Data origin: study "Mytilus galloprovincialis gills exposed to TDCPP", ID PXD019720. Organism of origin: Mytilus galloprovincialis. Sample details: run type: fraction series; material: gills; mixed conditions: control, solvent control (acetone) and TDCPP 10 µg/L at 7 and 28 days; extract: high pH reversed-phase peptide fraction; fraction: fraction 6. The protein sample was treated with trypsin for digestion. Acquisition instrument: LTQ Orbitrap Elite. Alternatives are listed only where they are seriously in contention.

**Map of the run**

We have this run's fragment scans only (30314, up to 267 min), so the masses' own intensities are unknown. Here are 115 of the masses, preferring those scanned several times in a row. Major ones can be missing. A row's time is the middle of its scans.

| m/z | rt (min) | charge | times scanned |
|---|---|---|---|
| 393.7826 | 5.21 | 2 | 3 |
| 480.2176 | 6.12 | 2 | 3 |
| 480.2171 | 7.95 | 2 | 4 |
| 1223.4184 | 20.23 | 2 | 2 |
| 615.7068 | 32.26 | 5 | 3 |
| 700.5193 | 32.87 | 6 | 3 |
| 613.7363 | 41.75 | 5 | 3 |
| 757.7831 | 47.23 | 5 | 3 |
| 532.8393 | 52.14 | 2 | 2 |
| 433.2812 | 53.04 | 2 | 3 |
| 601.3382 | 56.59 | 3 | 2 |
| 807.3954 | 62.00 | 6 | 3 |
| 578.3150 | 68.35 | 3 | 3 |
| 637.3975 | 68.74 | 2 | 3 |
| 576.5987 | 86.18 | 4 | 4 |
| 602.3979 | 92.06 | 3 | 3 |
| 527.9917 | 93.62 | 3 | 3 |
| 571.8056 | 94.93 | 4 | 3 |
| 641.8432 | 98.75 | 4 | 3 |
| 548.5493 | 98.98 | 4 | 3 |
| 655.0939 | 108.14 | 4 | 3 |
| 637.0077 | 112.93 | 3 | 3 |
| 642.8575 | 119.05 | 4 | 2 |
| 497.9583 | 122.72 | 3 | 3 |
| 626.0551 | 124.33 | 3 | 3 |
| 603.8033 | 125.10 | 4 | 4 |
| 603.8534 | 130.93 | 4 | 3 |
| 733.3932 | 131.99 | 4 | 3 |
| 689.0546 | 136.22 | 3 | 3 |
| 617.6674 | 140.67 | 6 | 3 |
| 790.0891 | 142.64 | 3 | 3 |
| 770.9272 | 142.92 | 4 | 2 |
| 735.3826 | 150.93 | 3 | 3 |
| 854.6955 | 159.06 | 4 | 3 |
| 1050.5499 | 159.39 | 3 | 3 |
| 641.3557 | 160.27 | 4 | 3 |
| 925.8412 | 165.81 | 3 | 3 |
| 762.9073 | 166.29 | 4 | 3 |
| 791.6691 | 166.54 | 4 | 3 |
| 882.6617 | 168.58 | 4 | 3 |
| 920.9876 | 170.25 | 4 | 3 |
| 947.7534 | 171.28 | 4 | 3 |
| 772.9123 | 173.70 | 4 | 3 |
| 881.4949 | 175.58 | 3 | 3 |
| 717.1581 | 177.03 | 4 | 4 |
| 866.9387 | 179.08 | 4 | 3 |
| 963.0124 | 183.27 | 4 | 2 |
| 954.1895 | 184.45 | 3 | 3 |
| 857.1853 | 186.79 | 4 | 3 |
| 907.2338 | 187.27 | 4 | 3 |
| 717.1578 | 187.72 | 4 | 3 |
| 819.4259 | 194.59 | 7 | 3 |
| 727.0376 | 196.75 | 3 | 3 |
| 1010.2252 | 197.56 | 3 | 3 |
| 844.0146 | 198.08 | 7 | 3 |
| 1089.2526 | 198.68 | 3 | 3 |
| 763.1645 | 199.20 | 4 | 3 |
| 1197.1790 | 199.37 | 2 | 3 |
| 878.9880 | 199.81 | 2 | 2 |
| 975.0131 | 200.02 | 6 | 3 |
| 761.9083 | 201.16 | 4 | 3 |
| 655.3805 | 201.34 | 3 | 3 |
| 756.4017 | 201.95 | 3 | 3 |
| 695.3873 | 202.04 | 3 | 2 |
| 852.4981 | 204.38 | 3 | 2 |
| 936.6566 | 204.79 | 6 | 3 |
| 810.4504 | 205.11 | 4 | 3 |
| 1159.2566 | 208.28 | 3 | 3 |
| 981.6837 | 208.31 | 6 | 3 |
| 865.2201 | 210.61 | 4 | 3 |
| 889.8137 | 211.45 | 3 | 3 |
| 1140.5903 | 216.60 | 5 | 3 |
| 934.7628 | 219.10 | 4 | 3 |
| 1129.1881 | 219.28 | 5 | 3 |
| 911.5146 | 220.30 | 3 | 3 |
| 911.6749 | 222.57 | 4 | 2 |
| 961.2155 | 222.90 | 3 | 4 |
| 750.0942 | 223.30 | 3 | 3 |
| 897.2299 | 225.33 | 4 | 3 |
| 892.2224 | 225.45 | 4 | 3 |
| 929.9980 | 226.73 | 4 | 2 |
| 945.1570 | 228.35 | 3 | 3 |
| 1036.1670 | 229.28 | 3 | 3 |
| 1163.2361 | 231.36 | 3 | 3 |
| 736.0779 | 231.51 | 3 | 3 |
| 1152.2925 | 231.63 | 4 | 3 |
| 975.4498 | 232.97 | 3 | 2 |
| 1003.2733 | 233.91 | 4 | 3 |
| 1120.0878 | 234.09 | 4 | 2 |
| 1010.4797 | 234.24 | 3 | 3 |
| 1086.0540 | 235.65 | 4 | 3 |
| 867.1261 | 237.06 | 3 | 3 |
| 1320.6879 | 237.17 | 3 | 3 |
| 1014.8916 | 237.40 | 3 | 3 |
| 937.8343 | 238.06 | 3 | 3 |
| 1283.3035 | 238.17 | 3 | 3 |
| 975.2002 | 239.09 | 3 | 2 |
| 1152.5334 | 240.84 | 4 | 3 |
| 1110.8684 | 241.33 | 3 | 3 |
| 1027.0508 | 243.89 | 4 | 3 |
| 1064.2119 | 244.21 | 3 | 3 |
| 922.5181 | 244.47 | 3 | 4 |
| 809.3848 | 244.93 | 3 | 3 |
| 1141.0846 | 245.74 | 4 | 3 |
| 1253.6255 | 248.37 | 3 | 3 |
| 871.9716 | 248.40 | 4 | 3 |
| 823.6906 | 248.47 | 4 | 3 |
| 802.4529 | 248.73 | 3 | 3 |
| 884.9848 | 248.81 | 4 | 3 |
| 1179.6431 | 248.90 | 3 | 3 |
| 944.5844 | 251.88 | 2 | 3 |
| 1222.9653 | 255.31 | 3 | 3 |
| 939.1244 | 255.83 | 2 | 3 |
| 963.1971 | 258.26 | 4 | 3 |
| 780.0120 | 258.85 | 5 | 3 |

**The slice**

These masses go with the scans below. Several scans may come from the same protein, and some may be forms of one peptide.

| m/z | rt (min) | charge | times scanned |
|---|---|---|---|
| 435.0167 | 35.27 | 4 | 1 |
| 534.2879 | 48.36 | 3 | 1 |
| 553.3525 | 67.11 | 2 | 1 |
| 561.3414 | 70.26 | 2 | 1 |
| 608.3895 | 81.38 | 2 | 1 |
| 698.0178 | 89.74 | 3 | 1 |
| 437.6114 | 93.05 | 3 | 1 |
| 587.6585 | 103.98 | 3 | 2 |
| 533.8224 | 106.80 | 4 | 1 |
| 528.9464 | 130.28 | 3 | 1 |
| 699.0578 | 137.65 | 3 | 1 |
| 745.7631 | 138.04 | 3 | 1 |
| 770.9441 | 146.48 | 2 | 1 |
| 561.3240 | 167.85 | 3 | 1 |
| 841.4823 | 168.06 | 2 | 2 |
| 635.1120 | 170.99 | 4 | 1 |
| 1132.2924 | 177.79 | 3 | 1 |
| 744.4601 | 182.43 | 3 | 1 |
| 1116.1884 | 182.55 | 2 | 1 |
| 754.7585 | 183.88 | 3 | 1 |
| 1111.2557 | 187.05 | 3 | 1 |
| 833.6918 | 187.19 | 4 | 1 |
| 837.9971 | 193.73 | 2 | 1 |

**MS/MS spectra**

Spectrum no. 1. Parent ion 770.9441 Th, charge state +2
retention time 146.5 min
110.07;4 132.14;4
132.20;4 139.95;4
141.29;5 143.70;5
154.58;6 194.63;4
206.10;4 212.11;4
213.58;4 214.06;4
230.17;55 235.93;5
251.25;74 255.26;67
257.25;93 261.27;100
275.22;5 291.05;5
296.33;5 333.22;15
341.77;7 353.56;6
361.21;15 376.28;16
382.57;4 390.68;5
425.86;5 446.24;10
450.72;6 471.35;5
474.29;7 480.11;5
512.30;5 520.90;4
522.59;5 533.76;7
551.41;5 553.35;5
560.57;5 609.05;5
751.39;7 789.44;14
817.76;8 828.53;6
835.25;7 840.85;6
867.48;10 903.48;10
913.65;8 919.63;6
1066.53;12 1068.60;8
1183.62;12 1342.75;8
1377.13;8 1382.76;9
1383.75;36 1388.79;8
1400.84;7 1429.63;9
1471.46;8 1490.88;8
Fragment assignments: 230.17 [intact tag], 333.22 [a1], 361.21 [b1], 376.28 [y1], 474.29 [b2], 789.44 [b5], 867.48 [y5], 903.48 [b6], 1066.53 [b7]
Rank 1: [TMT6plex]-MISLDNYVK[TMT6plex]
How sure: probable

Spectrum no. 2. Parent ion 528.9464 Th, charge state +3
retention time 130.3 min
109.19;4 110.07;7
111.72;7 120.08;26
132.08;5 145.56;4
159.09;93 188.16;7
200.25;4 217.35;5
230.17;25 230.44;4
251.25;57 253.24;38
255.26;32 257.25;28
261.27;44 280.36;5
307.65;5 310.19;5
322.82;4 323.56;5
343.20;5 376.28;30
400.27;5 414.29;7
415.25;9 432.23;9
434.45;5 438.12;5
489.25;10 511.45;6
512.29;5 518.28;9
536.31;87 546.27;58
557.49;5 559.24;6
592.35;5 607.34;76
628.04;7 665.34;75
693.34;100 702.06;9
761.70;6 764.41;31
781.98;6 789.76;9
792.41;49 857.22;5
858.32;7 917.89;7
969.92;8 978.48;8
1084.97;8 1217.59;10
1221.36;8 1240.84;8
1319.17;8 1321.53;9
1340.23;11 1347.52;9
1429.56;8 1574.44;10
Fragment assignments: 120.08 [immonium F], 159.09 [immonium W], 230.17 [intact tag], 376.28 [y1], 432.23 [b2], 489.25 [b3], 518.28 [a4], 536.31 [y2], 546.27 [b4], 607.34 [y3], 665.34 [a5], 693.34 [b5], 764.41 [a6], 792.41 [b6], 978.48 [b7]
Rank 1: [TMT6plex]-SDGGFVWAC[Carbamidomethyl]K[TMT6plex]
How sure: secure

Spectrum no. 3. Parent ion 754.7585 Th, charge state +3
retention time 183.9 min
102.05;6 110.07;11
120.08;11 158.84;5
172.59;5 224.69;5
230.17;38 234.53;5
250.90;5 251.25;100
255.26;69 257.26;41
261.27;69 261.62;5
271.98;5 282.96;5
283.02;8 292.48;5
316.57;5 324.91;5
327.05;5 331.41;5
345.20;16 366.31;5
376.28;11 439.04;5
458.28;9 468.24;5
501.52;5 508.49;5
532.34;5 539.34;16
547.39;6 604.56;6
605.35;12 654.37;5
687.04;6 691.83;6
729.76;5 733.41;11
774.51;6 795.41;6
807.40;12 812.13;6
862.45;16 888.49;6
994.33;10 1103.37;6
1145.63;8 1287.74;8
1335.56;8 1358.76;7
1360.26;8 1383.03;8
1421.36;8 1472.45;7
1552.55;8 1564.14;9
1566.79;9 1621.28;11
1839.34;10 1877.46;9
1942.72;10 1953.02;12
Fragment assignments: 102.05 [immonium E], 120.08 [immonium F], 230.17 [intact tag], 345.20 [b1], 376.28 [y1], 458.28 [b2], 539.34 [y2], 605.35 [b3], 654.37 [y3], 733.41 [b4], 862.45 [b5], 1287.74 [y6]
Rank 1: [TMT6plex]-DIFQEIFEK[TMT6plex]DYK[TMT6plex]
How sure: secure

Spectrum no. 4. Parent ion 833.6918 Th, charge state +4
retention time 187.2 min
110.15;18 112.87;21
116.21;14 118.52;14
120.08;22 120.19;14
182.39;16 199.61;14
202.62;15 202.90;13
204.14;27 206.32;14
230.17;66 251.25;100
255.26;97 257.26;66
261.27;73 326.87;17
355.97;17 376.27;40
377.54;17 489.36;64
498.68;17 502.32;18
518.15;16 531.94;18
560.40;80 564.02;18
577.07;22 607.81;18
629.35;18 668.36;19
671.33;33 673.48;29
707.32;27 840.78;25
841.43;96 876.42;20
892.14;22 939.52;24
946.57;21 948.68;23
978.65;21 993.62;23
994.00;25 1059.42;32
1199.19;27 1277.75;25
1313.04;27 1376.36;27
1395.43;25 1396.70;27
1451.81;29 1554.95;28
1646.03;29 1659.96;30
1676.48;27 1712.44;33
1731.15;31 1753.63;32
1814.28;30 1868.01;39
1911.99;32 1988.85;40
Fragment assignments: 230.17 [intact tag], 376.27 [y1], 489.36 [y2], 560.40 [y3], 671.33 [b3], 673.48 [y4], 841.43 [b5], 946.57 [y7]
Rank 1: [TMT6plex]-YYDLGLPYRDQTDDQVTIDSALAIK[TMT6plex]
How sure: probable

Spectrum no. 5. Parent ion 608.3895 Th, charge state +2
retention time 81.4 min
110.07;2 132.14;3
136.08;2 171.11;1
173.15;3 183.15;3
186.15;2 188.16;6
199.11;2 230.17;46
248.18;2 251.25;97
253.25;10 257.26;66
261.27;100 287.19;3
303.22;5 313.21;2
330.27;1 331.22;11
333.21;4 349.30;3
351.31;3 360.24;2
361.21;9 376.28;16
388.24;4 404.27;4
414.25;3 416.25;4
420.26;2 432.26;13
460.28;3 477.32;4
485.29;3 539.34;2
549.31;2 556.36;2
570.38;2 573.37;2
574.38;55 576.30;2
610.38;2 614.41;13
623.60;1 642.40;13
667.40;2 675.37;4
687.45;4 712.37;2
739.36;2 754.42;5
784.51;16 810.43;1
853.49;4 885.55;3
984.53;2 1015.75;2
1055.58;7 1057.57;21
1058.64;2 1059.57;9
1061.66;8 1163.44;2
Fragment assignments: 230.17 [intact tag], 303.22 [a1], 331.22 [b1], 376.28 [y1], 404.27 [a2], 414.25 [b2-H2O], 432.26 [b2], 477.32 [y2], 556.36 [y3-H2O], 574.38 [y3], 614.41 [a4], 642.40 [b4], 687.45 [y4], 784.51 [y5], 885.55 [y6]
Rank 1: [TMT6plex]-TTPLPTK[TMT6plex]
How sure: uncertain
Also possible: [TMT6plex]-TTPIPTK[TMT6plex] [uncertain]

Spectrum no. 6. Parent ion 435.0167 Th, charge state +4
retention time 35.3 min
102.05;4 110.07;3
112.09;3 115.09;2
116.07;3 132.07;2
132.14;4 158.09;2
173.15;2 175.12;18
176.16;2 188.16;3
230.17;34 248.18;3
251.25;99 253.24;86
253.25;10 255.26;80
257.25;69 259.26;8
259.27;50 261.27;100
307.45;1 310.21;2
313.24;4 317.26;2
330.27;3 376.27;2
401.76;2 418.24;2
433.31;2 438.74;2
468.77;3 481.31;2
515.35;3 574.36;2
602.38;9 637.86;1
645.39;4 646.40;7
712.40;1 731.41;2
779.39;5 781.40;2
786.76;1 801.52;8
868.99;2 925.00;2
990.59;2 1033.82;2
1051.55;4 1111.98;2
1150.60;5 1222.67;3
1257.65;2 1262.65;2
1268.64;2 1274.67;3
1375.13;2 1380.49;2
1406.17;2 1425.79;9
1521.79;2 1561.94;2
Fragment assignments: 102.05 [immonium E], 112.09 [immonium R-NH3], 158.09 [y1-NH3], 175.12 [y1], 230.17 [intact tag], 310.21 [y3++], 418.24 [y5++], 468.77 [y6++], 515.35 [y2-NH3], 602.38 [y3-NH3], 731.41 [y4-NH3], 801.52 [b3], 1051.55 [y7], 1150.60 [y8]
Rank 1: [TMT6plex]-K[TMT6plex]VDTSESK[TMT6plex]R
How sure: probable

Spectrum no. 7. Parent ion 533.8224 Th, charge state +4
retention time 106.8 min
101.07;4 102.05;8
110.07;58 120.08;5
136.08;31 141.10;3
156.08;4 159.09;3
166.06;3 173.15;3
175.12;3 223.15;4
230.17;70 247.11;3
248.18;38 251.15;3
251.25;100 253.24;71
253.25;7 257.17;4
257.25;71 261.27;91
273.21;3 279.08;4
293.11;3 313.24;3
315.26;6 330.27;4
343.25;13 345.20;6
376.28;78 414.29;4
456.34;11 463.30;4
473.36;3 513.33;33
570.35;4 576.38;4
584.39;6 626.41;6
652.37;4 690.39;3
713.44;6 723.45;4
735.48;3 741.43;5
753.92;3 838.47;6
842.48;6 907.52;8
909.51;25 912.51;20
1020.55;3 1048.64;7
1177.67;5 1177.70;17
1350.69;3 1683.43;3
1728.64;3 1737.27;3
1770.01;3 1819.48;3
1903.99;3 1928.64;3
Fragment assignments: 101.07 [immonium Q], 102.05 [immonium E], 110.07 [immonium H], 136.08 [immonium Y], 230.17 [intact tag], 257.17 [y2++], 376.28 [y1], 513.33 [y2], 626.41 [y3], 723.45 [y4-H2O], 741.43 [y4], 1048.64 [b5], 1177.70 [b6]
Rank 1: [TMT6plex]-K[TMT6plex]GLQYEITDLHK[TMT6plex]
How sure: secure

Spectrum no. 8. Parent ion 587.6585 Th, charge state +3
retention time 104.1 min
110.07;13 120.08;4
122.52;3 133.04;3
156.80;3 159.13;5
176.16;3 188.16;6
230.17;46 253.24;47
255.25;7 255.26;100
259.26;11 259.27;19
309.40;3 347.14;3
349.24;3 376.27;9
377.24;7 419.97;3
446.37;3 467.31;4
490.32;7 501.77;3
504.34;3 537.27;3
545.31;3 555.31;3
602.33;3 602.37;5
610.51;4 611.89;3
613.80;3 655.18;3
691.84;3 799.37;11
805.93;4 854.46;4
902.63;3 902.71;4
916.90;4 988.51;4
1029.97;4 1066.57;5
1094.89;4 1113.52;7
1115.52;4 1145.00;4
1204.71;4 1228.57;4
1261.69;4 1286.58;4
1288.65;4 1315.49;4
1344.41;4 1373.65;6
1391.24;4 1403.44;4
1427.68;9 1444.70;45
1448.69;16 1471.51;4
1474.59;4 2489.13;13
Fragment assignments: 120.08 [immonium F], 133.04 [immonium C(cam)], 230.17 [intact tag], 349.24 [a1], 376.27 [y1], 377.24 [b1], 490.32 [y2], 537.27 [b2], 799.37 [b4]
Rank 1: [TMT6plex]-FC[Carbamidomethyl]FDK[TMT6plex]DNK[TMT6plex]
How sure: probable

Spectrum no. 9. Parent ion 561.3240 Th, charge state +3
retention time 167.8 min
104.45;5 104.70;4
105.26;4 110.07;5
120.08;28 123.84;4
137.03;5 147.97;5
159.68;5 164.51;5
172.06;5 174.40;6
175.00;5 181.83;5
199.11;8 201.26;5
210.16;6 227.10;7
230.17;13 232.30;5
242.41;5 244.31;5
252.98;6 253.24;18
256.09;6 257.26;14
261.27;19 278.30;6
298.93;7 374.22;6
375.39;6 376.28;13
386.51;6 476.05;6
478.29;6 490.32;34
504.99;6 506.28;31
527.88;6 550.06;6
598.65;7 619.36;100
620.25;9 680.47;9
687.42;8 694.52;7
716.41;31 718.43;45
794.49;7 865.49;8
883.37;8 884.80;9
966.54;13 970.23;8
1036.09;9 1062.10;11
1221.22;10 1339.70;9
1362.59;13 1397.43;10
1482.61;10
Fragment assignments: 120.08 [immonium F], 199.11 [internal-TP], 227.10 [internal-PE], 230.17 [intact tag], 376.28 [y1], 478.29 [a2], 490.32 [y3], 506.28 [b2], 619.36 [b3], 716.41 [y5], 718.43 [b4], 865.49 [b5], 966.54 [b6]
Rank 1: [TMT6plex]-FELVFTPEGGK[TMT6plex]
How sure: secure

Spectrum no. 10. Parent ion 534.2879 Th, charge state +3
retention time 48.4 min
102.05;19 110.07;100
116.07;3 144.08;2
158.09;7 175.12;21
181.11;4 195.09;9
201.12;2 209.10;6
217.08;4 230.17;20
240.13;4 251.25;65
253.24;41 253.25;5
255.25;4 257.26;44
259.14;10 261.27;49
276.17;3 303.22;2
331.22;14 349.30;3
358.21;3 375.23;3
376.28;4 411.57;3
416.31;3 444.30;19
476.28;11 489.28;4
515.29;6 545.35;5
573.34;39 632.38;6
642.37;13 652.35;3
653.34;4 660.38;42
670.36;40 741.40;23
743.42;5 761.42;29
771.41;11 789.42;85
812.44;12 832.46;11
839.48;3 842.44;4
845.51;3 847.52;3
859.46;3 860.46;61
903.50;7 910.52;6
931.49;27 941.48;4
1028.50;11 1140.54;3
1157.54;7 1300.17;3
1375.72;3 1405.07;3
Fragment assignments: 102.05 [immonium E], 110.07 [immonium H], 158.09 [y1-NH3], 175.12 [y1], 181.11 [internal-AH-CO], 195.09 [internal-HG], 201.12 [internal-TV], 209.10 [internal-AH], 217.08 [internal-ES], 230.17 [intact tag], 259.14 [y2-NH3], 276.17 [y2], 303.22 [a1], 331.22 [b1], 358.21 [y3-NH3], 375.23 [y3], 416.31 [a2], 444.30 [b2], 476.28 [y4], 515.29 [y5-H2O], 545.35 [a3], 573.34 [b3], 632.38 [a4], 642.37 [b4-H2O], 652.35 [y6-H2O], 653.34 [y6-NH3], 660.38 [b4], 670.36 [y6], 741.40 [y7], 761.42 [a5], 771.41 [b5-H2O], 789.42 [b5], 812.44 [y8], 832.46 [a6], 842.44 [b6-H2O], 860.46 [b6], 903.50 [a7], 931.49 [b7], 941.48 [y9], 1028.50 [y10]
Rank 1: [TMT6plex]-TIESEAAHGTVTR
How sure: secure

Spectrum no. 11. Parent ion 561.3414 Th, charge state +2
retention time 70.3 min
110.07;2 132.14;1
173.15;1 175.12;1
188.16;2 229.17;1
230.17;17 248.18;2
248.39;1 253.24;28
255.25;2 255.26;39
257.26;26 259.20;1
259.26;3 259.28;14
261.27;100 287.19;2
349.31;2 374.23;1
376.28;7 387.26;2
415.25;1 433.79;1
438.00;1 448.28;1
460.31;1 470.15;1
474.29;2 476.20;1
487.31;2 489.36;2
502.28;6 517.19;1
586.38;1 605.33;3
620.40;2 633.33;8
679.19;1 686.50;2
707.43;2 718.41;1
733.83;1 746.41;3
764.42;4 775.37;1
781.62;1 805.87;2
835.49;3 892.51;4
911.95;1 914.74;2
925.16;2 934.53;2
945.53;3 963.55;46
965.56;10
Fragment assignments: 230.17 [intact tag], 259.20 [a1], 287.19 [b1], 376.28 [y1], 387.26 [a3], 415.25 [b3], 474.29 [a4], 489.36 [y2], 502.28 [b4], 605.33 [a5], 620.40 [y3], 633.33 [b5], 707.43 [y4], 718.41 [a6], 746.41 [b6], 835.49 [y6]
Rank 1: [TMT6plex]-GGASMIK[TMT6plex]
How sure: probable

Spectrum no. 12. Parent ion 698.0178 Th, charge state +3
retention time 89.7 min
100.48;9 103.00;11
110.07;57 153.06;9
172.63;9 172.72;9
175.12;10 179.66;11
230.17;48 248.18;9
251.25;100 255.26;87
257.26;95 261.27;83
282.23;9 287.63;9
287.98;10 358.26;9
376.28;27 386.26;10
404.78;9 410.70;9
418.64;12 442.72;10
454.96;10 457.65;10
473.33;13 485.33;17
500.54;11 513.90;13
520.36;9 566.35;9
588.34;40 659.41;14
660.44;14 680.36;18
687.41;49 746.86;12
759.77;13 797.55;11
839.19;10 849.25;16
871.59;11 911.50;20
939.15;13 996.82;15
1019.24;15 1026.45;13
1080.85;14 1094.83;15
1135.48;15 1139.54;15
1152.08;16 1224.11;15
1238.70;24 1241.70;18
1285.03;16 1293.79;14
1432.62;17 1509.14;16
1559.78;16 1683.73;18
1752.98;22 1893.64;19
Fragment assignments: 110.07 [immonium H], 230.17 [intact tag], 358.26 [y1-H2O], 376.28 [y1], 588.34 [b3], 659.41 [a4], 680.36 [y4], 687.41 [b4], 1026.45 [y7], 1139.54 [y8]
Rank 1: [TMT6plex]-MVQVHELGC[Carbamidomethyl]EGC[Carbamidomethyl]SK[TMT6plex]
How sure: probable

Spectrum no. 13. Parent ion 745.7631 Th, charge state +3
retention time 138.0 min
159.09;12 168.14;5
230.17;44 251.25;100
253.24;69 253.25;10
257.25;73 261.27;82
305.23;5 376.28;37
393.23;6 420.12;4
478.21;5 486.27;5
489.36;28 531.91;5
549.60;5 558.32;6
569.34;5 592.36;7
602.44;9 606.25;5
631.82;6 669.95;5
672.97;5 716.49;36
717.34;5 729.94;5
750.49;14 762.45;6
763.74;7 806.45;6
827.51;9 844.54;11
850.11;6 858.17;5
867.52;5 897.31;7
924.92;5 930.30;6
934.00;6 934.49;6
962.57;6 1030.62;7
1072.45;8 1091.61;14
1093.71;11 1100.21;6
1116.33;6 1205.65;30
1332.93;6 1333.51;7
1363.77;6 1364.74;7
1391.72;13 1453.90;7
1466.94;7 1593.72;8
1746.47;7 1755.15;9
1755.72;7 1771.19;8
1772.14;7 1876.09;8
Fragment assignments: 159.09 [immonium W], 230.17 [intact tag], 376.28 [y1], 393.23 [b1], 489.36 [y2], 602.44 [y3], 716.49 [y4], 750.49 [b2], 827.51 [y5-NH3], 844.54 [y5], 962.57 [b4], 1030.62 [y6], 1091.61 [b5], 1205.65 [b6], 1391.72 [b7]
Rank 1: [TMT6plex]-YK[TMT6plex]PDENWQNLIK[TMT6plex]
How sure: secure

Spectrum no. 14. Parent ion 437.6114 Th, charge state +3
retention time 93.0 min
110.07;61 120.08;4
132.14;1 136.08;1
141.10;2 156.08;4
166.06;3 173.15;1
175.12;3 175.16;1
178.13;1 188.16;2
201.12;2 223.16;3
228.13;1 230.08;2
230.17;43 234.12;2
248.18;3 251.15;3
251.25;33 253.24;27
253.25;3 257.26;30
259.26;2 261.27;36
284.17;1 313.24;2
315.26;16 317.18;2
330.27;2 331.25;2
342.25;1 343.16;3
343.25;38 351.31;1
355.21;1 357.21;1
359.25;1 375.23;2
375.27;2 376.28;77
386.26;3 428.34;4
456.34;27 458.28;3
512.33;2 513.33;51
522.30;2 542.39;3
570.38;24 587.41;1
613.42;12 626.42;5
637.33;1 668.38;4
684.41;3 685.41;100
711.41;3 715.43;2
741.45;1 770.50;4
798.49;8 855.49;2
Fragment assignments: 110.07 [immonium H], 223.16 [internal-LH-CO], 228.13 [internal-IN], 230.08 [internal-ND], 230.17 [intact tag], 251.15 [internal-LH], 315.26 [a1], 343.16 [internal-IND], 343.25 [b1], 359.25 [y1-NH3], 376.28 [y1], 428.34 [a2], 456.34 [b2], 513.33 [y2], 542.39 [a3], 570.38 [b3], 626.42 [y3], 668.38 [b4-NH3], 685.41 [b4], 741.45 [y4], 770.50 [a5], 798.49 [b5], 855.49 [y5]
Rank 1: [TMT6plex]-IINDLHK[TMT6plex]
How sure: secure

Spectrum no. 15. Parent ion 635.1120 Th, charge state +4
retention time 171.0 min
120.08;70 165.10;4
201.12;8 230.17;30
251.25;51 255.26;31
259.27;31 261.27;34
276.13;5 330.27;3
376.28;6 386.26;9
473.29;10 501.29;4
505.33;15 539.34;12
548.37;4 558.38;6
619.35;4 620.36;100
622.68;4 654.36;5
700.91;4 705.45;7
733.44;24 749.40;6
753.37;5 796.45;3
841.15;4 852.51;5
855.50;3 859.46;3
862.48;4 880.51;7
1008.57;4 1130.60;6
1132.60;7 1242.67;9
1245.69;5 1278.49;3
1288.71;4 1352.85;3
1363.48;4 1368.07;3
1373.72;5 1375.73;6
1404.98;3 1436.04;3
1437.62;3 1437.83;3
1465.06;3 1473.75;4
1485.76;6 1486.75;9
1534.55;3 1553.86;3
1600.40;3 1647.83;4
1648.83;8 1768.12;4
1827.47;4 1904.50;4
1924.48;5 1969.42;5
Compared with scan 3, this peptide measures about 275.17 Da heavier. The peaks in common include that scan's y1, y2 and y3. Shifted by that mass: scan 3's b1 to 620.36 (b3 here), b2 to 733.44 (b4 here), b3 to 880.51 (b5 here), b4 to 1008.57 (b6 here).
Fragment assignments: 120.08 [immonium F], 230.17 [intact tag], 376.28 [y1], 505.33 [b2], 539.34 [y2], 620.36 [b3], 654.36 [y3], 700.91 [y7++], 705.45 [a4], 733.44 [b4], 749.40 [internal-FEK[TMT6plex]D], 880.51 [b5], 1008.57 [b6]
Rank 1: FK[TMT6plex]DIFQEIFEK[TMT6plex]DYK[TMT6plex]
How sure: secure

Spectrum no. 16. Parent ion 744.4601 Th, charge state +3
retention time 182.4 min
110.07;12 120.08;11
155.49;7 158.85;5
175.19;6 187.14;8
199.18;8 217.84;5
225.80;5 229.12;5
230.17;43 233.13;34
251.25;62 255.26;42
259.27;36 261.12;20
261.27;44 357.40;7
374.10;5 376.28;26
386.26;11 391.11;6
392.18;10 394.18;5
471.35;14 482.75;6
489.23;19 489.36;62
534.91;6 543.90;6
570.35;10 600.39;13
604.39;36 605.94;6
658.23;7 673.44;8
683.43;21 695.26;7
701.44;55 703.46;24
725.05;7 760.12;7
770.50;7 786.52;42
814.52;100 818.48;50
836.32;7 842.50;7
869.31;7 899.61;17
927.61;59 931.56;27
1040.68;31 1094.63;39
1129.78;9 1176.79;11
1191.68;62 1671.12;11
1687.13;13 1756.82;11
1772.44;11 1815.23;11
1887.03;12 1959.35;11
Fragment assignments: 229.12 [internal-LD], 230.17 [intact tag], 233.13 [internal-PY-CO], 261.12 [internal-PY], 376.28 [y1], 392.18 [internal-YLD], 471.35 [b2], 489.23 [internal-PYLD], 489.36 [y2], 600.39 [b3], 604.39 [y3], 673.44 [a4], 683.43 [b4-H2O], 701.44 [b4], 703.46 [y4], 786.52 [a5], 814.52 [b5], 818.48 [y5], 899.61 [a6], 927.61 [b6], 931.56 [y6], 1040.68 [b7], 1094.63 [y7], 1191.68 [y8]
Rank 1: IK[TMT6plex]ETLILPYLDVDLK[TMT6plex]
How sure: secure

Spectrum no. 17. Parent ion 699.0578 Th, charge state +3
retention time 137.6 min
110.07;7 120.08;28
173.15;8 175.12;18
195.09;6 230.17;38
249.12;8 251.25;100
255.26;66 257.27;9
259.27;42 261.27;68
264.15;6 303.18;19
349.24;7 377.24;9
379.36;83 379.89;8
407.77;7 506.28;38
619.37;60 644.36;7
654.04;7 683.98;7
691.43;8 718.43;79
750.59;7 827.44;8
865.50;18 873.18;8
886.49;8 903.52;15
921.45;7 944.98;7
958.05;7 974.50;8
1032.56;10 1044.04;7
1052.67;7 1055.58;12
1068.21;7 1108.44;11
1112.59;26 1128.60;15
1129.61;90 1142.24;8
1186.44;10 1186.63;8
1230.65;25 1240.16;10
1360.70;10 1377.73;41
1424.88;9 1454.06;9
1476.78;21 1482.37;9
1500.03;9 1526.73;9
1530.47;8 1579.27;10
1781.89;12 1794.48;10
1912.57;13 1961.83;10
Relative to scan 9, the neutral mass is about 413.20 Da heavier. The peaks in common include that scan's b2, b3, b4 and b5. Shifted by that mass: that scan's y3 to 903.52 (y6 here), y5 to 1129.61 (y8 here).
Fragment assignments: 120.08 [immonium F], 175.12 [y1], 230.17 [intact tag], 249.12 [internal-FT], 303.18 [y2], 349.24 [a1], 377.24 [b1], 506.28 [b2], 619.37 [b3], 718.43 [b4], 865.50 [b5], 886.49 [y6-NH3], 903.52 [y6], 1032.56 [y7], 1112.59 [y8-NH3], 1129.61 [y8], 1230.65 [y9], 1360.70 [y10-NH3], 1377.73 [y10], 1476.78 [y11]
Rank 1: [TMT6plex]-FELVFTPEGGK[TMT6plex]EQR
How sure: secure

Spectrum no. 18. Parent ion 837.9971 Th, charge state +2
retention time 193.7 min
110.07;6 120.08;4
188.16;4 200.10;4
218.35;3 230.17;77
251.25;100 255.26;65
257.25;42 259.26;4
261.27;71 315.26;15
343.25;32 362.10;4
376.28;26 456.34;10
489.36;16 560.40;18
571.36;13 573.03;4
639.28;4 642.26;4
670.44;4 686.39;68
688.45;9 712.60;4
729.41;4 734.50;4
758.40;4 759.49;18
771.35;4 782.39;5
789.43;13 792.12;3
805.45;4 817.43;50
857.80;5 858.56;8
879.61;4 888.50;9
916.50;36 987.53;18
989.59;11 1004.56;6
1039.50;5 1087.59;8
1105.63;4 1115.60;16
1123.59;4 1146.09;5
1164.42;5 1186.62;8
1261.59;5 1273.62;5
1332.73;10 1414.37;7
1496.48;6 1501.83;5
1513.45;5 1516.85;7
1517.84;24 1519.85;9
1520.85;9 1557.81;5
Fragment assignments: 200.10 [internal-AQ], 230.17 [intact tag], 315.26 [a1], 343.25 [b1], 362.10 [internal-DDM], 376.28 [y1], 456.34 [b2], 489.36 [y2], 560.40 [y3], 571.36 [b3], 670.44 [y4-H2O], 686.39 [b4], 688.45 [y4], 759.49 [y5], 789.43 [a5], 817.43 [b5], 858.56 [y6], 888.50 [a6], 916.50 [b6], 987.53 [b7], 989.59 [y7], 1087.59 [y8-NH3], 1115.60 [b8], 1186.62 [b9], 1332.73 [y10]
Rank 1: [TMT6plex]-LIDDMVAQALK[TMT6plex]
How sure: secure

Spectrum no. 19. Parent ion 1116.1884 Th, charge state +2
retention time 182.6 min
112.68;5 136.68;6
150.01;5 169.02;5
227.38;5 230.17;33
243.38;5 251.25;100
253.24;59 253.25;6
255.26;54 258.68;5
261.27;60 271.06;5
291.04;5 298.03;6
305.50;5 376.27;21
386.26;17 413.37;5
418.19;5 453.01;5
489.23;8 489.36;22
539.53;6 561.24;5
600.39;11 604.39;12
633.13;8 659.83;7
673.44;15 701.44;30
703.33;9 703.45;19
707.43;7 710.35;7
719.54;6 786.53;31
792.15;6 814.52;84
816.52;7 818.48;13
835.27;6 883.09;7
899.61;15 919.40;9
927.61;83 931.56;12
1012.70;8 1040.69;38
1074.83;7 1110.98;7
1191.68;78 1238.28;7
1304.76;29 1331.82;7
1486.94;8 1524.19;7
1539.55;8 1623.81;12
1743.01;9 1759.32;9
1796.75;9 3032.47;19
Same neutral mass as scan 16, in a different charge state and at about the same time. The peaks in common include scan 16's b7, y1, y2, y3, y4, y5, y6 and y8.
Fragment assignments: 230.17 [intact tag], 376.27 [y1], 489.23 [internal-PYLD], 489.36 [y2], 600.39 [b3], 604.39 [y3], 673.44 [a4], 701.44 [b4], 703.33 [internal-PYLDVD], 703.45 [y4], 786.53 [a5], 814.52 [b5], 818.48 [y5], 899.61 [a6], 927.61 [b6], 931.56 [y6], 1012.70 [a7], 1040.69 [b7], 1191.68 [y8], 1304.76 [y9], 1743.01 [b13]
Rank 1: IK[TMT6plex]ETLILPYLDVDLK[TMT6plex]
How sure: secure

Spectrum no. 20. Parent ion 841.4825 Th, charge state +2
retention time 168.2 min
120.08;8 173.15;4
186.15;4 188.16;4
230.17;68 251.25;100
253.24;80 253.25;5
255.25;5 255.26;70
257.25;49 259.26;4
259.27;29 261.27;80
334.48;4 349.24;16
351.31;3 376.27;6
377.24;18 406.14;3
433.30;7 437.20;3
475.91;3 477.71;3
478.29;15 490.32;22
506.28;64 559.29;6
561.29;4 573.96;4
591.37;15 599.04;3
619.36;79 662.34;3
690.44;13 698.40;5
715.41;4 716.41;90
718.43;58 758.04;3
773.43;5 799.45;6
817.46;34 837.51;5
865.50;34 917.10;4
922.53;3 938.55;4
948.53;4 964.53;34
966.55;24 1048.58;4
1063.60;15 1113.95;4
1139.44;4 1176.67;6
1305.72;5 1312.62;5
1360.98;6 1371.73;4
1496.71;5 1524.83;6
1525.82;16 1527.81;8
The same neutral mass as scan 9, in a different charge state and at about the same time. Shared peaks include that scan's b2, b3, b4, b5, b6, y1, y3 and y5.
Fragment assignments: 120.08 [immonium F], 230.17 [intact tag], 349.24 [a1], 376.27 [y1], 377.24 [b1], 433.30 [y2], 478.29 [a2], 490.32 [y3], 506.28 [b2], 591.37 [a3], 619.36 [b3], 690.44 [a4], 698.40 [y5-H2O], 716.41 [y5], 718.43 [b4], 799.45 [y6-H2O], 817.46 [y6], 837.51 [a5], 865.50 [b5], 948.53 [b6-H2O], 964.53 [y7], 966.55 [b6], 1063.60 [b7], 1176.67 [y9], 1305.72 [y10]
Rank 1: [TMT6plex]-FELVFTPEGGK[TMT6plex]
How sure: secure

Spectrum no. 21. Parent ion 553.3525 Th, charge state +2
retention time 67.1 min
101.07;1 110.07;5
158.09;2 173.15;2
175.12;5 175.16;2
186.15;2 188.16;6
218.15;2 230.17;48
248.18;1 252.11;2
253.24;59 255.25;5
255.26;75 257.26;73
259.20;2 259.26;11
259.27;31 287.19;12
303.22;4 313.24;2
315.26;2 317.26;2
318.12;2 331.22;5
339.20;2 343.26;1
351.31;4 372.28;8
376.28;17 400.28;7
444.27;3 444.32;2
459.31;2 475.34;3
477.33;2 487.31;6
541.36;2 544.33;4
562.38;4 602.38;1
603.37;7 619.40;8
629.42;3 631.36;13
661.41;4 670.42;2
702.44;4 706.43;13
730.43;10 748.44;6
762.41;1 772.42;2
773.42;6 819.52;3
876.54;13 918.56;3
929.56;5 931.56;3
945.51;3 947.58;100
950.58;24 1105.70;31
Fragment assignments: 230.17 [intact tag], 259.20 [a1], 287.19 [b1], 372.28 [a2], 376.28 [y1], 400.28 [b2], 459.31 [a3], 475.34 [y2], 487.31 [b3], 544.33 [b4], 562.38 [y3], 602.38 [y4-NH3], 603.37 [a5], 619.40 [y4], 631.36 [b5], 702.44 [a6], 706.43 [y5], 730.43 [b6], 819.52 [y6], 1105.70 [precursor]
Rank 1: [TMT6plex]-GLSGSVK[TMT6plex]
How sure: secure

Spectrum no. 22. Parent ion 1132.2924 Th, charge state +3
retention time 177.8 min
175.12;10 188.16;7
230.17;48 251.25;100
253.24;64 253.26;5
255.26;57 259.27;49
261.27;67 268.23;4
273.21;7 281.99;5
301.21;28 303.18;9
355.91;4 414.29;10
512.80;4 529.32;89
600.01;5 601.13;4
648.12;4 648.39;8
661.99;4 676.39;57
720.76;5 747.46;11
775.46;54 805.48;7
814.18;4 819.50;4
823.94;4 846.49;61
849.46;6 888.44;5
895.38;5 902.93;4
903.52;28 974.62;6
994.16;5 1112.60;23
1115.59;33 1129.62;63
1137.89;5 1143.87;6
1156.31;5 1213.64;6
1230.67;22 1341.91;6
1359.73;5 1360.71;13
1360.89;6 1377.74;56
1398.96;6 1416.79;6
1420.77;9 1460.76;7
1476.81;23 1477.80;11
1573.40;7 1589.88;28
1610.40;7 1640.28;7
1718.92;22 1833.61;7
Compared with scan 17, this peptide measures about 1299.70 Da heavier. The peaks in common include that scan's y1, y2, y6, y8, y9, y10 and y11.
Fragment assignments: 175.12 [y1], 230.17 [intact tag], 273.21 [a1], 301.21 [b1], 303.18 [y2], 414.29 [b2], 529.32 [b3], 648.39 [a4], 676.39 [b4], 747.46 [a5], 775.46 [b5], 846.49 [b6], 903.52 [y6], 1112.60 [y8-NH3], 1115.59 [b9], 1129.62 [y8], 1213.64 [y9-NH3], 1230.67 [y9], 1359.73 [y10-H2O], 1360.71 [y10-NH3], 1377.74 [y10], 1476.81 [y11], 1589.88 [y12], 1718.92 [y13]
Rank 1: [TMT6plex]-ALDFVAPGN[Deamidated]GK[TMT6plex]FELVFTPEGGK[TMT6plex]EQR
How sure: probable

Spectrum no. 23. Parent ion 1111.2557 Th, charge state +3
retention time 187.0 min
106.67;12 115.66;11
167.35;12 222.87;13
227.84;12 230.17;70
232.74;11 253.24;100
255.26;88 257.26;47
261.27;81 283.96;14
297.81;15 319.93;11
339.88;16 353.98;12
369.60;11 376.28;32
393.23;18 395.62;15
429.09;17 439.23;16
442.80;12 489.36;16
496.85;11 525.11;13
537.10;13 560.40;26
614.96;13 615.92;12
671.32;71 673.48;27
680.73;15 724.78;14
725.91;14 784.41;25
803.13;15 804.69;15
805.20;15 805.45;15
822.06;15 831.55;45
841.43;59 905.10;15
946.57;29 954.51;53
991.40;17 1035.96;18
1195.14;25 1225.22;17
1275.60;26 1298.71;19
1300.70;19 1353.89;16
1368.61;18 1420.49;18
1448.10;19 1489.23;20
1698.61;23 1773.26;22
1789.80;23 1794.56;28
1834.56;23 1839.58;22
Same neutral mass as scan 4, in a different charge state and at about the same time. Shared peaks include scan 4's b3, b5, y1, y2, y3 and y4.
Fragment assignments: 230.17 [intact tag], 376.28 [y1], 393.23 [b1], 489.36 [y2], 560.40 [y3], 671.32 [b3], 673.48 [y4], 784.41 [b4], 831.55 [y6], 841.43 [b5], 954.51 [b6]
Rank 1: [TMT6plex]-YYDLGLPYRDQTDDQVTIDSALAIK[TMT6plex]
How sure: probable

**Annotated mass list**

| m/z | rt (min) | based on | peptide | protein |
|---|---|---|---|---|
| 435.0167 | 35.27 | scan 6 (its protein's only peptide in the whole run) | [TMT6plex]-K[TMT6plex]VDTSESK[TMT6plex]R | Dynein light chain (A0A8B6BWM0) (rests on one peptide) |
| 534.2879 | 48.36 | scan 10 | [TMT6plex]-TIESEAAHGTVTR | Isocitrate dehydrogenase [NADP] (I1VYX3) |
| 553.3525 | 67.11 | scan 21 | [TMT6plex]-GLSGSVK[TMT6plex] | Uncharacterized protein (A0A8B6GK39) |
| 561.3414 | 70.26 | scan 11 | [TMT6plex]-GGASMIK[TMT6plex] | Uncharacterized protein (A0A8B6GK39) |
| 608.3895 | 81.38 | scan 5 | [TMT6plex]-TTPLPTK[TMT6plex] (I or L uncertain) | EF-hand domain-containing protein (A0A8B6EQ50) |
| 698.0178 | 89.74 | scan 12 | [TMT6plex]-MVQVHELGC[Carbamidomethyl]EGC[Carbamidomethyl]SK[TMT6plex] | Protein transport protein SEC23 (A0A8B6BZ28) |
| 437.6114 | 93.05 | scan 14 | [TMT6plex]-IINDLHK[TMT6plex] | Receptor-interacting serine/threonine-protein kinase 5 (A0A8B6D3Z5) |
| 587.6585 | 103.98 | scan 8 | [TMT6plex]-FC[Carbamidomethyl]FDK[TMT6plex]DNK[TMT6plex] | Uncharacterized protein (A0A8B6GK39) |
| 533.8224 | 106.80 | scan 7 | [TMT6plex]-K[TMT6plex]GLQYEITDLHK[TMT6plex] | Receptor-interacting serine/threonine-protein kinase 5 (A0A8B6D3Z5) |
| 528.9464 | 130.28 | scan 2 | [TMT6plex]-SDGGFVWAC[Carbamidomethyl]K[TMT6plex] | Isocitrate dehydrogenase [NADP] (I1VYX3) |
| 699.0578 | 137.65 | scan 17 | [TMT6plex]-FELVFTPEGGK[TMT6plex]EQR | Isocitrate dehydrogenase [NADP] (I1VYX3) |
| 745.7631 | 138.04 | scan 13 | [TMT6plex]-YK[TMT6plex]PDENWQNLIK[TMT6plex] | Receptor-interacting serine/threonine-protein kinase 5 (A0A8B6D3Z5) |
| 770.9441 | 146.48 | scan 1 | [TMT6plex]-MISLDNYVK[TMT6plex] | EF-hand domain-containing protein (A0A8B6EQ50) |
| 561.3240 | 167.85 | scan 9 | [TMT6plex]-FELVFTPEGGK[TMT6plex] | Isocitrate dehydrogenase [NADP] (I1VYX3) |
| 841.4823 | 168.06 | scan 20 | [TMT6plex]-FELVFTPEGGK[TMT6plex] | Isocitrate dehydrogenase [NADP] (I1VYX3) |
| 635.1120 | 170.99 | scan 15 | FK[TMT6plex]DIFQEIFEK[TMT6plex]DYK[TMT6plex] | Isocitrate dehydrogenase [NADP] (I1VYX3) |
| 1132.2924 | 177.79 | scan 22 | [TMT6plex]-ALDFVAPGN[Deamidated]GK[TMT6plex]FELVFTPEGGK[TMT6plex]EQR | Isocitrate dehydrogenase [NADP] (I1VYX3) |
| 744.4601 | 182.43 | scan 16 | IK[TMT6plex]ETLILPYLDVDLK[TMT6plex] | Isocitrate dehydrogenase [NADP] (I1VYX3) |
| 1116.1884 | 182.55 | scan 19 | IK[TMT6plex]ETLILPYLDVDLK[TMT6plex] | Isocitrate dehydrogenase [NADP] (I1VYX3) |
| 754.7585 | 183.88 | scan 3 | [TMT6plex]-DIFQEIFEK[TMT6plex]DYK[TMT6plex] | Isocitrate dehydrogenase [NADP] (I1VYX3) |
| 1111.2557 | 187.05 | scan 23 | [TMT6plex]-YYDLGLPYRDQTDDQVTIDSALAIK[TMT6plex] | Isocitrate dehydrogenase [NADP] (I1VYX3) |
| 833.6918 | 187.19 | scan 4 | [TMT6plex]-YYDLGLPYRDQTDDQVTIDSALAIK[TMT6plex] | Isocitrate dehydrogenase [NADP] (I1VYX3) |
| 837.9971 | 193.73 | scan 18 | [TMT6plex]-LIDDMVAQALK[TMT6plex] | Isocitrate dehydrogenase [NADP] (I1VYX3) |

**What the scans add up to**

- Scans 1 and 5: 2 peptides of EF-hand domain-containing protein (MGAL_10B052765, A0A8B6EQ50). These scans cover residues 45-51 and 291-299 of its 359 residues.
- Scans 2, 3, 4, 9, 10, 15, 16, 17, 18, 19, 20, 22 and 23: 10 peptides of Isocitrate dehydrogenase [NADP] (MGAL_10B004483, I1VYX3). These scans cover residues 64-103, 179-203, 260-273, 287-307 and 339-351 of its 448 residues.
- Scans 7, 13 and 14: 3 peptides of Receptor-interacting serine/threonine-protein kinase 5 (MGAL_10B022199, A0A8B6D3Z5). These scans cover residues 432-443, 538-544 and 928-939 of its 965 residues.
- Scans 8, 11 and 21: 3 peptides of Uncharacterized protein (MGAL_10B064201, A0A8B6GK39). These scans cover residues 101-108, 186-192 and 371-377 of its 393 residues.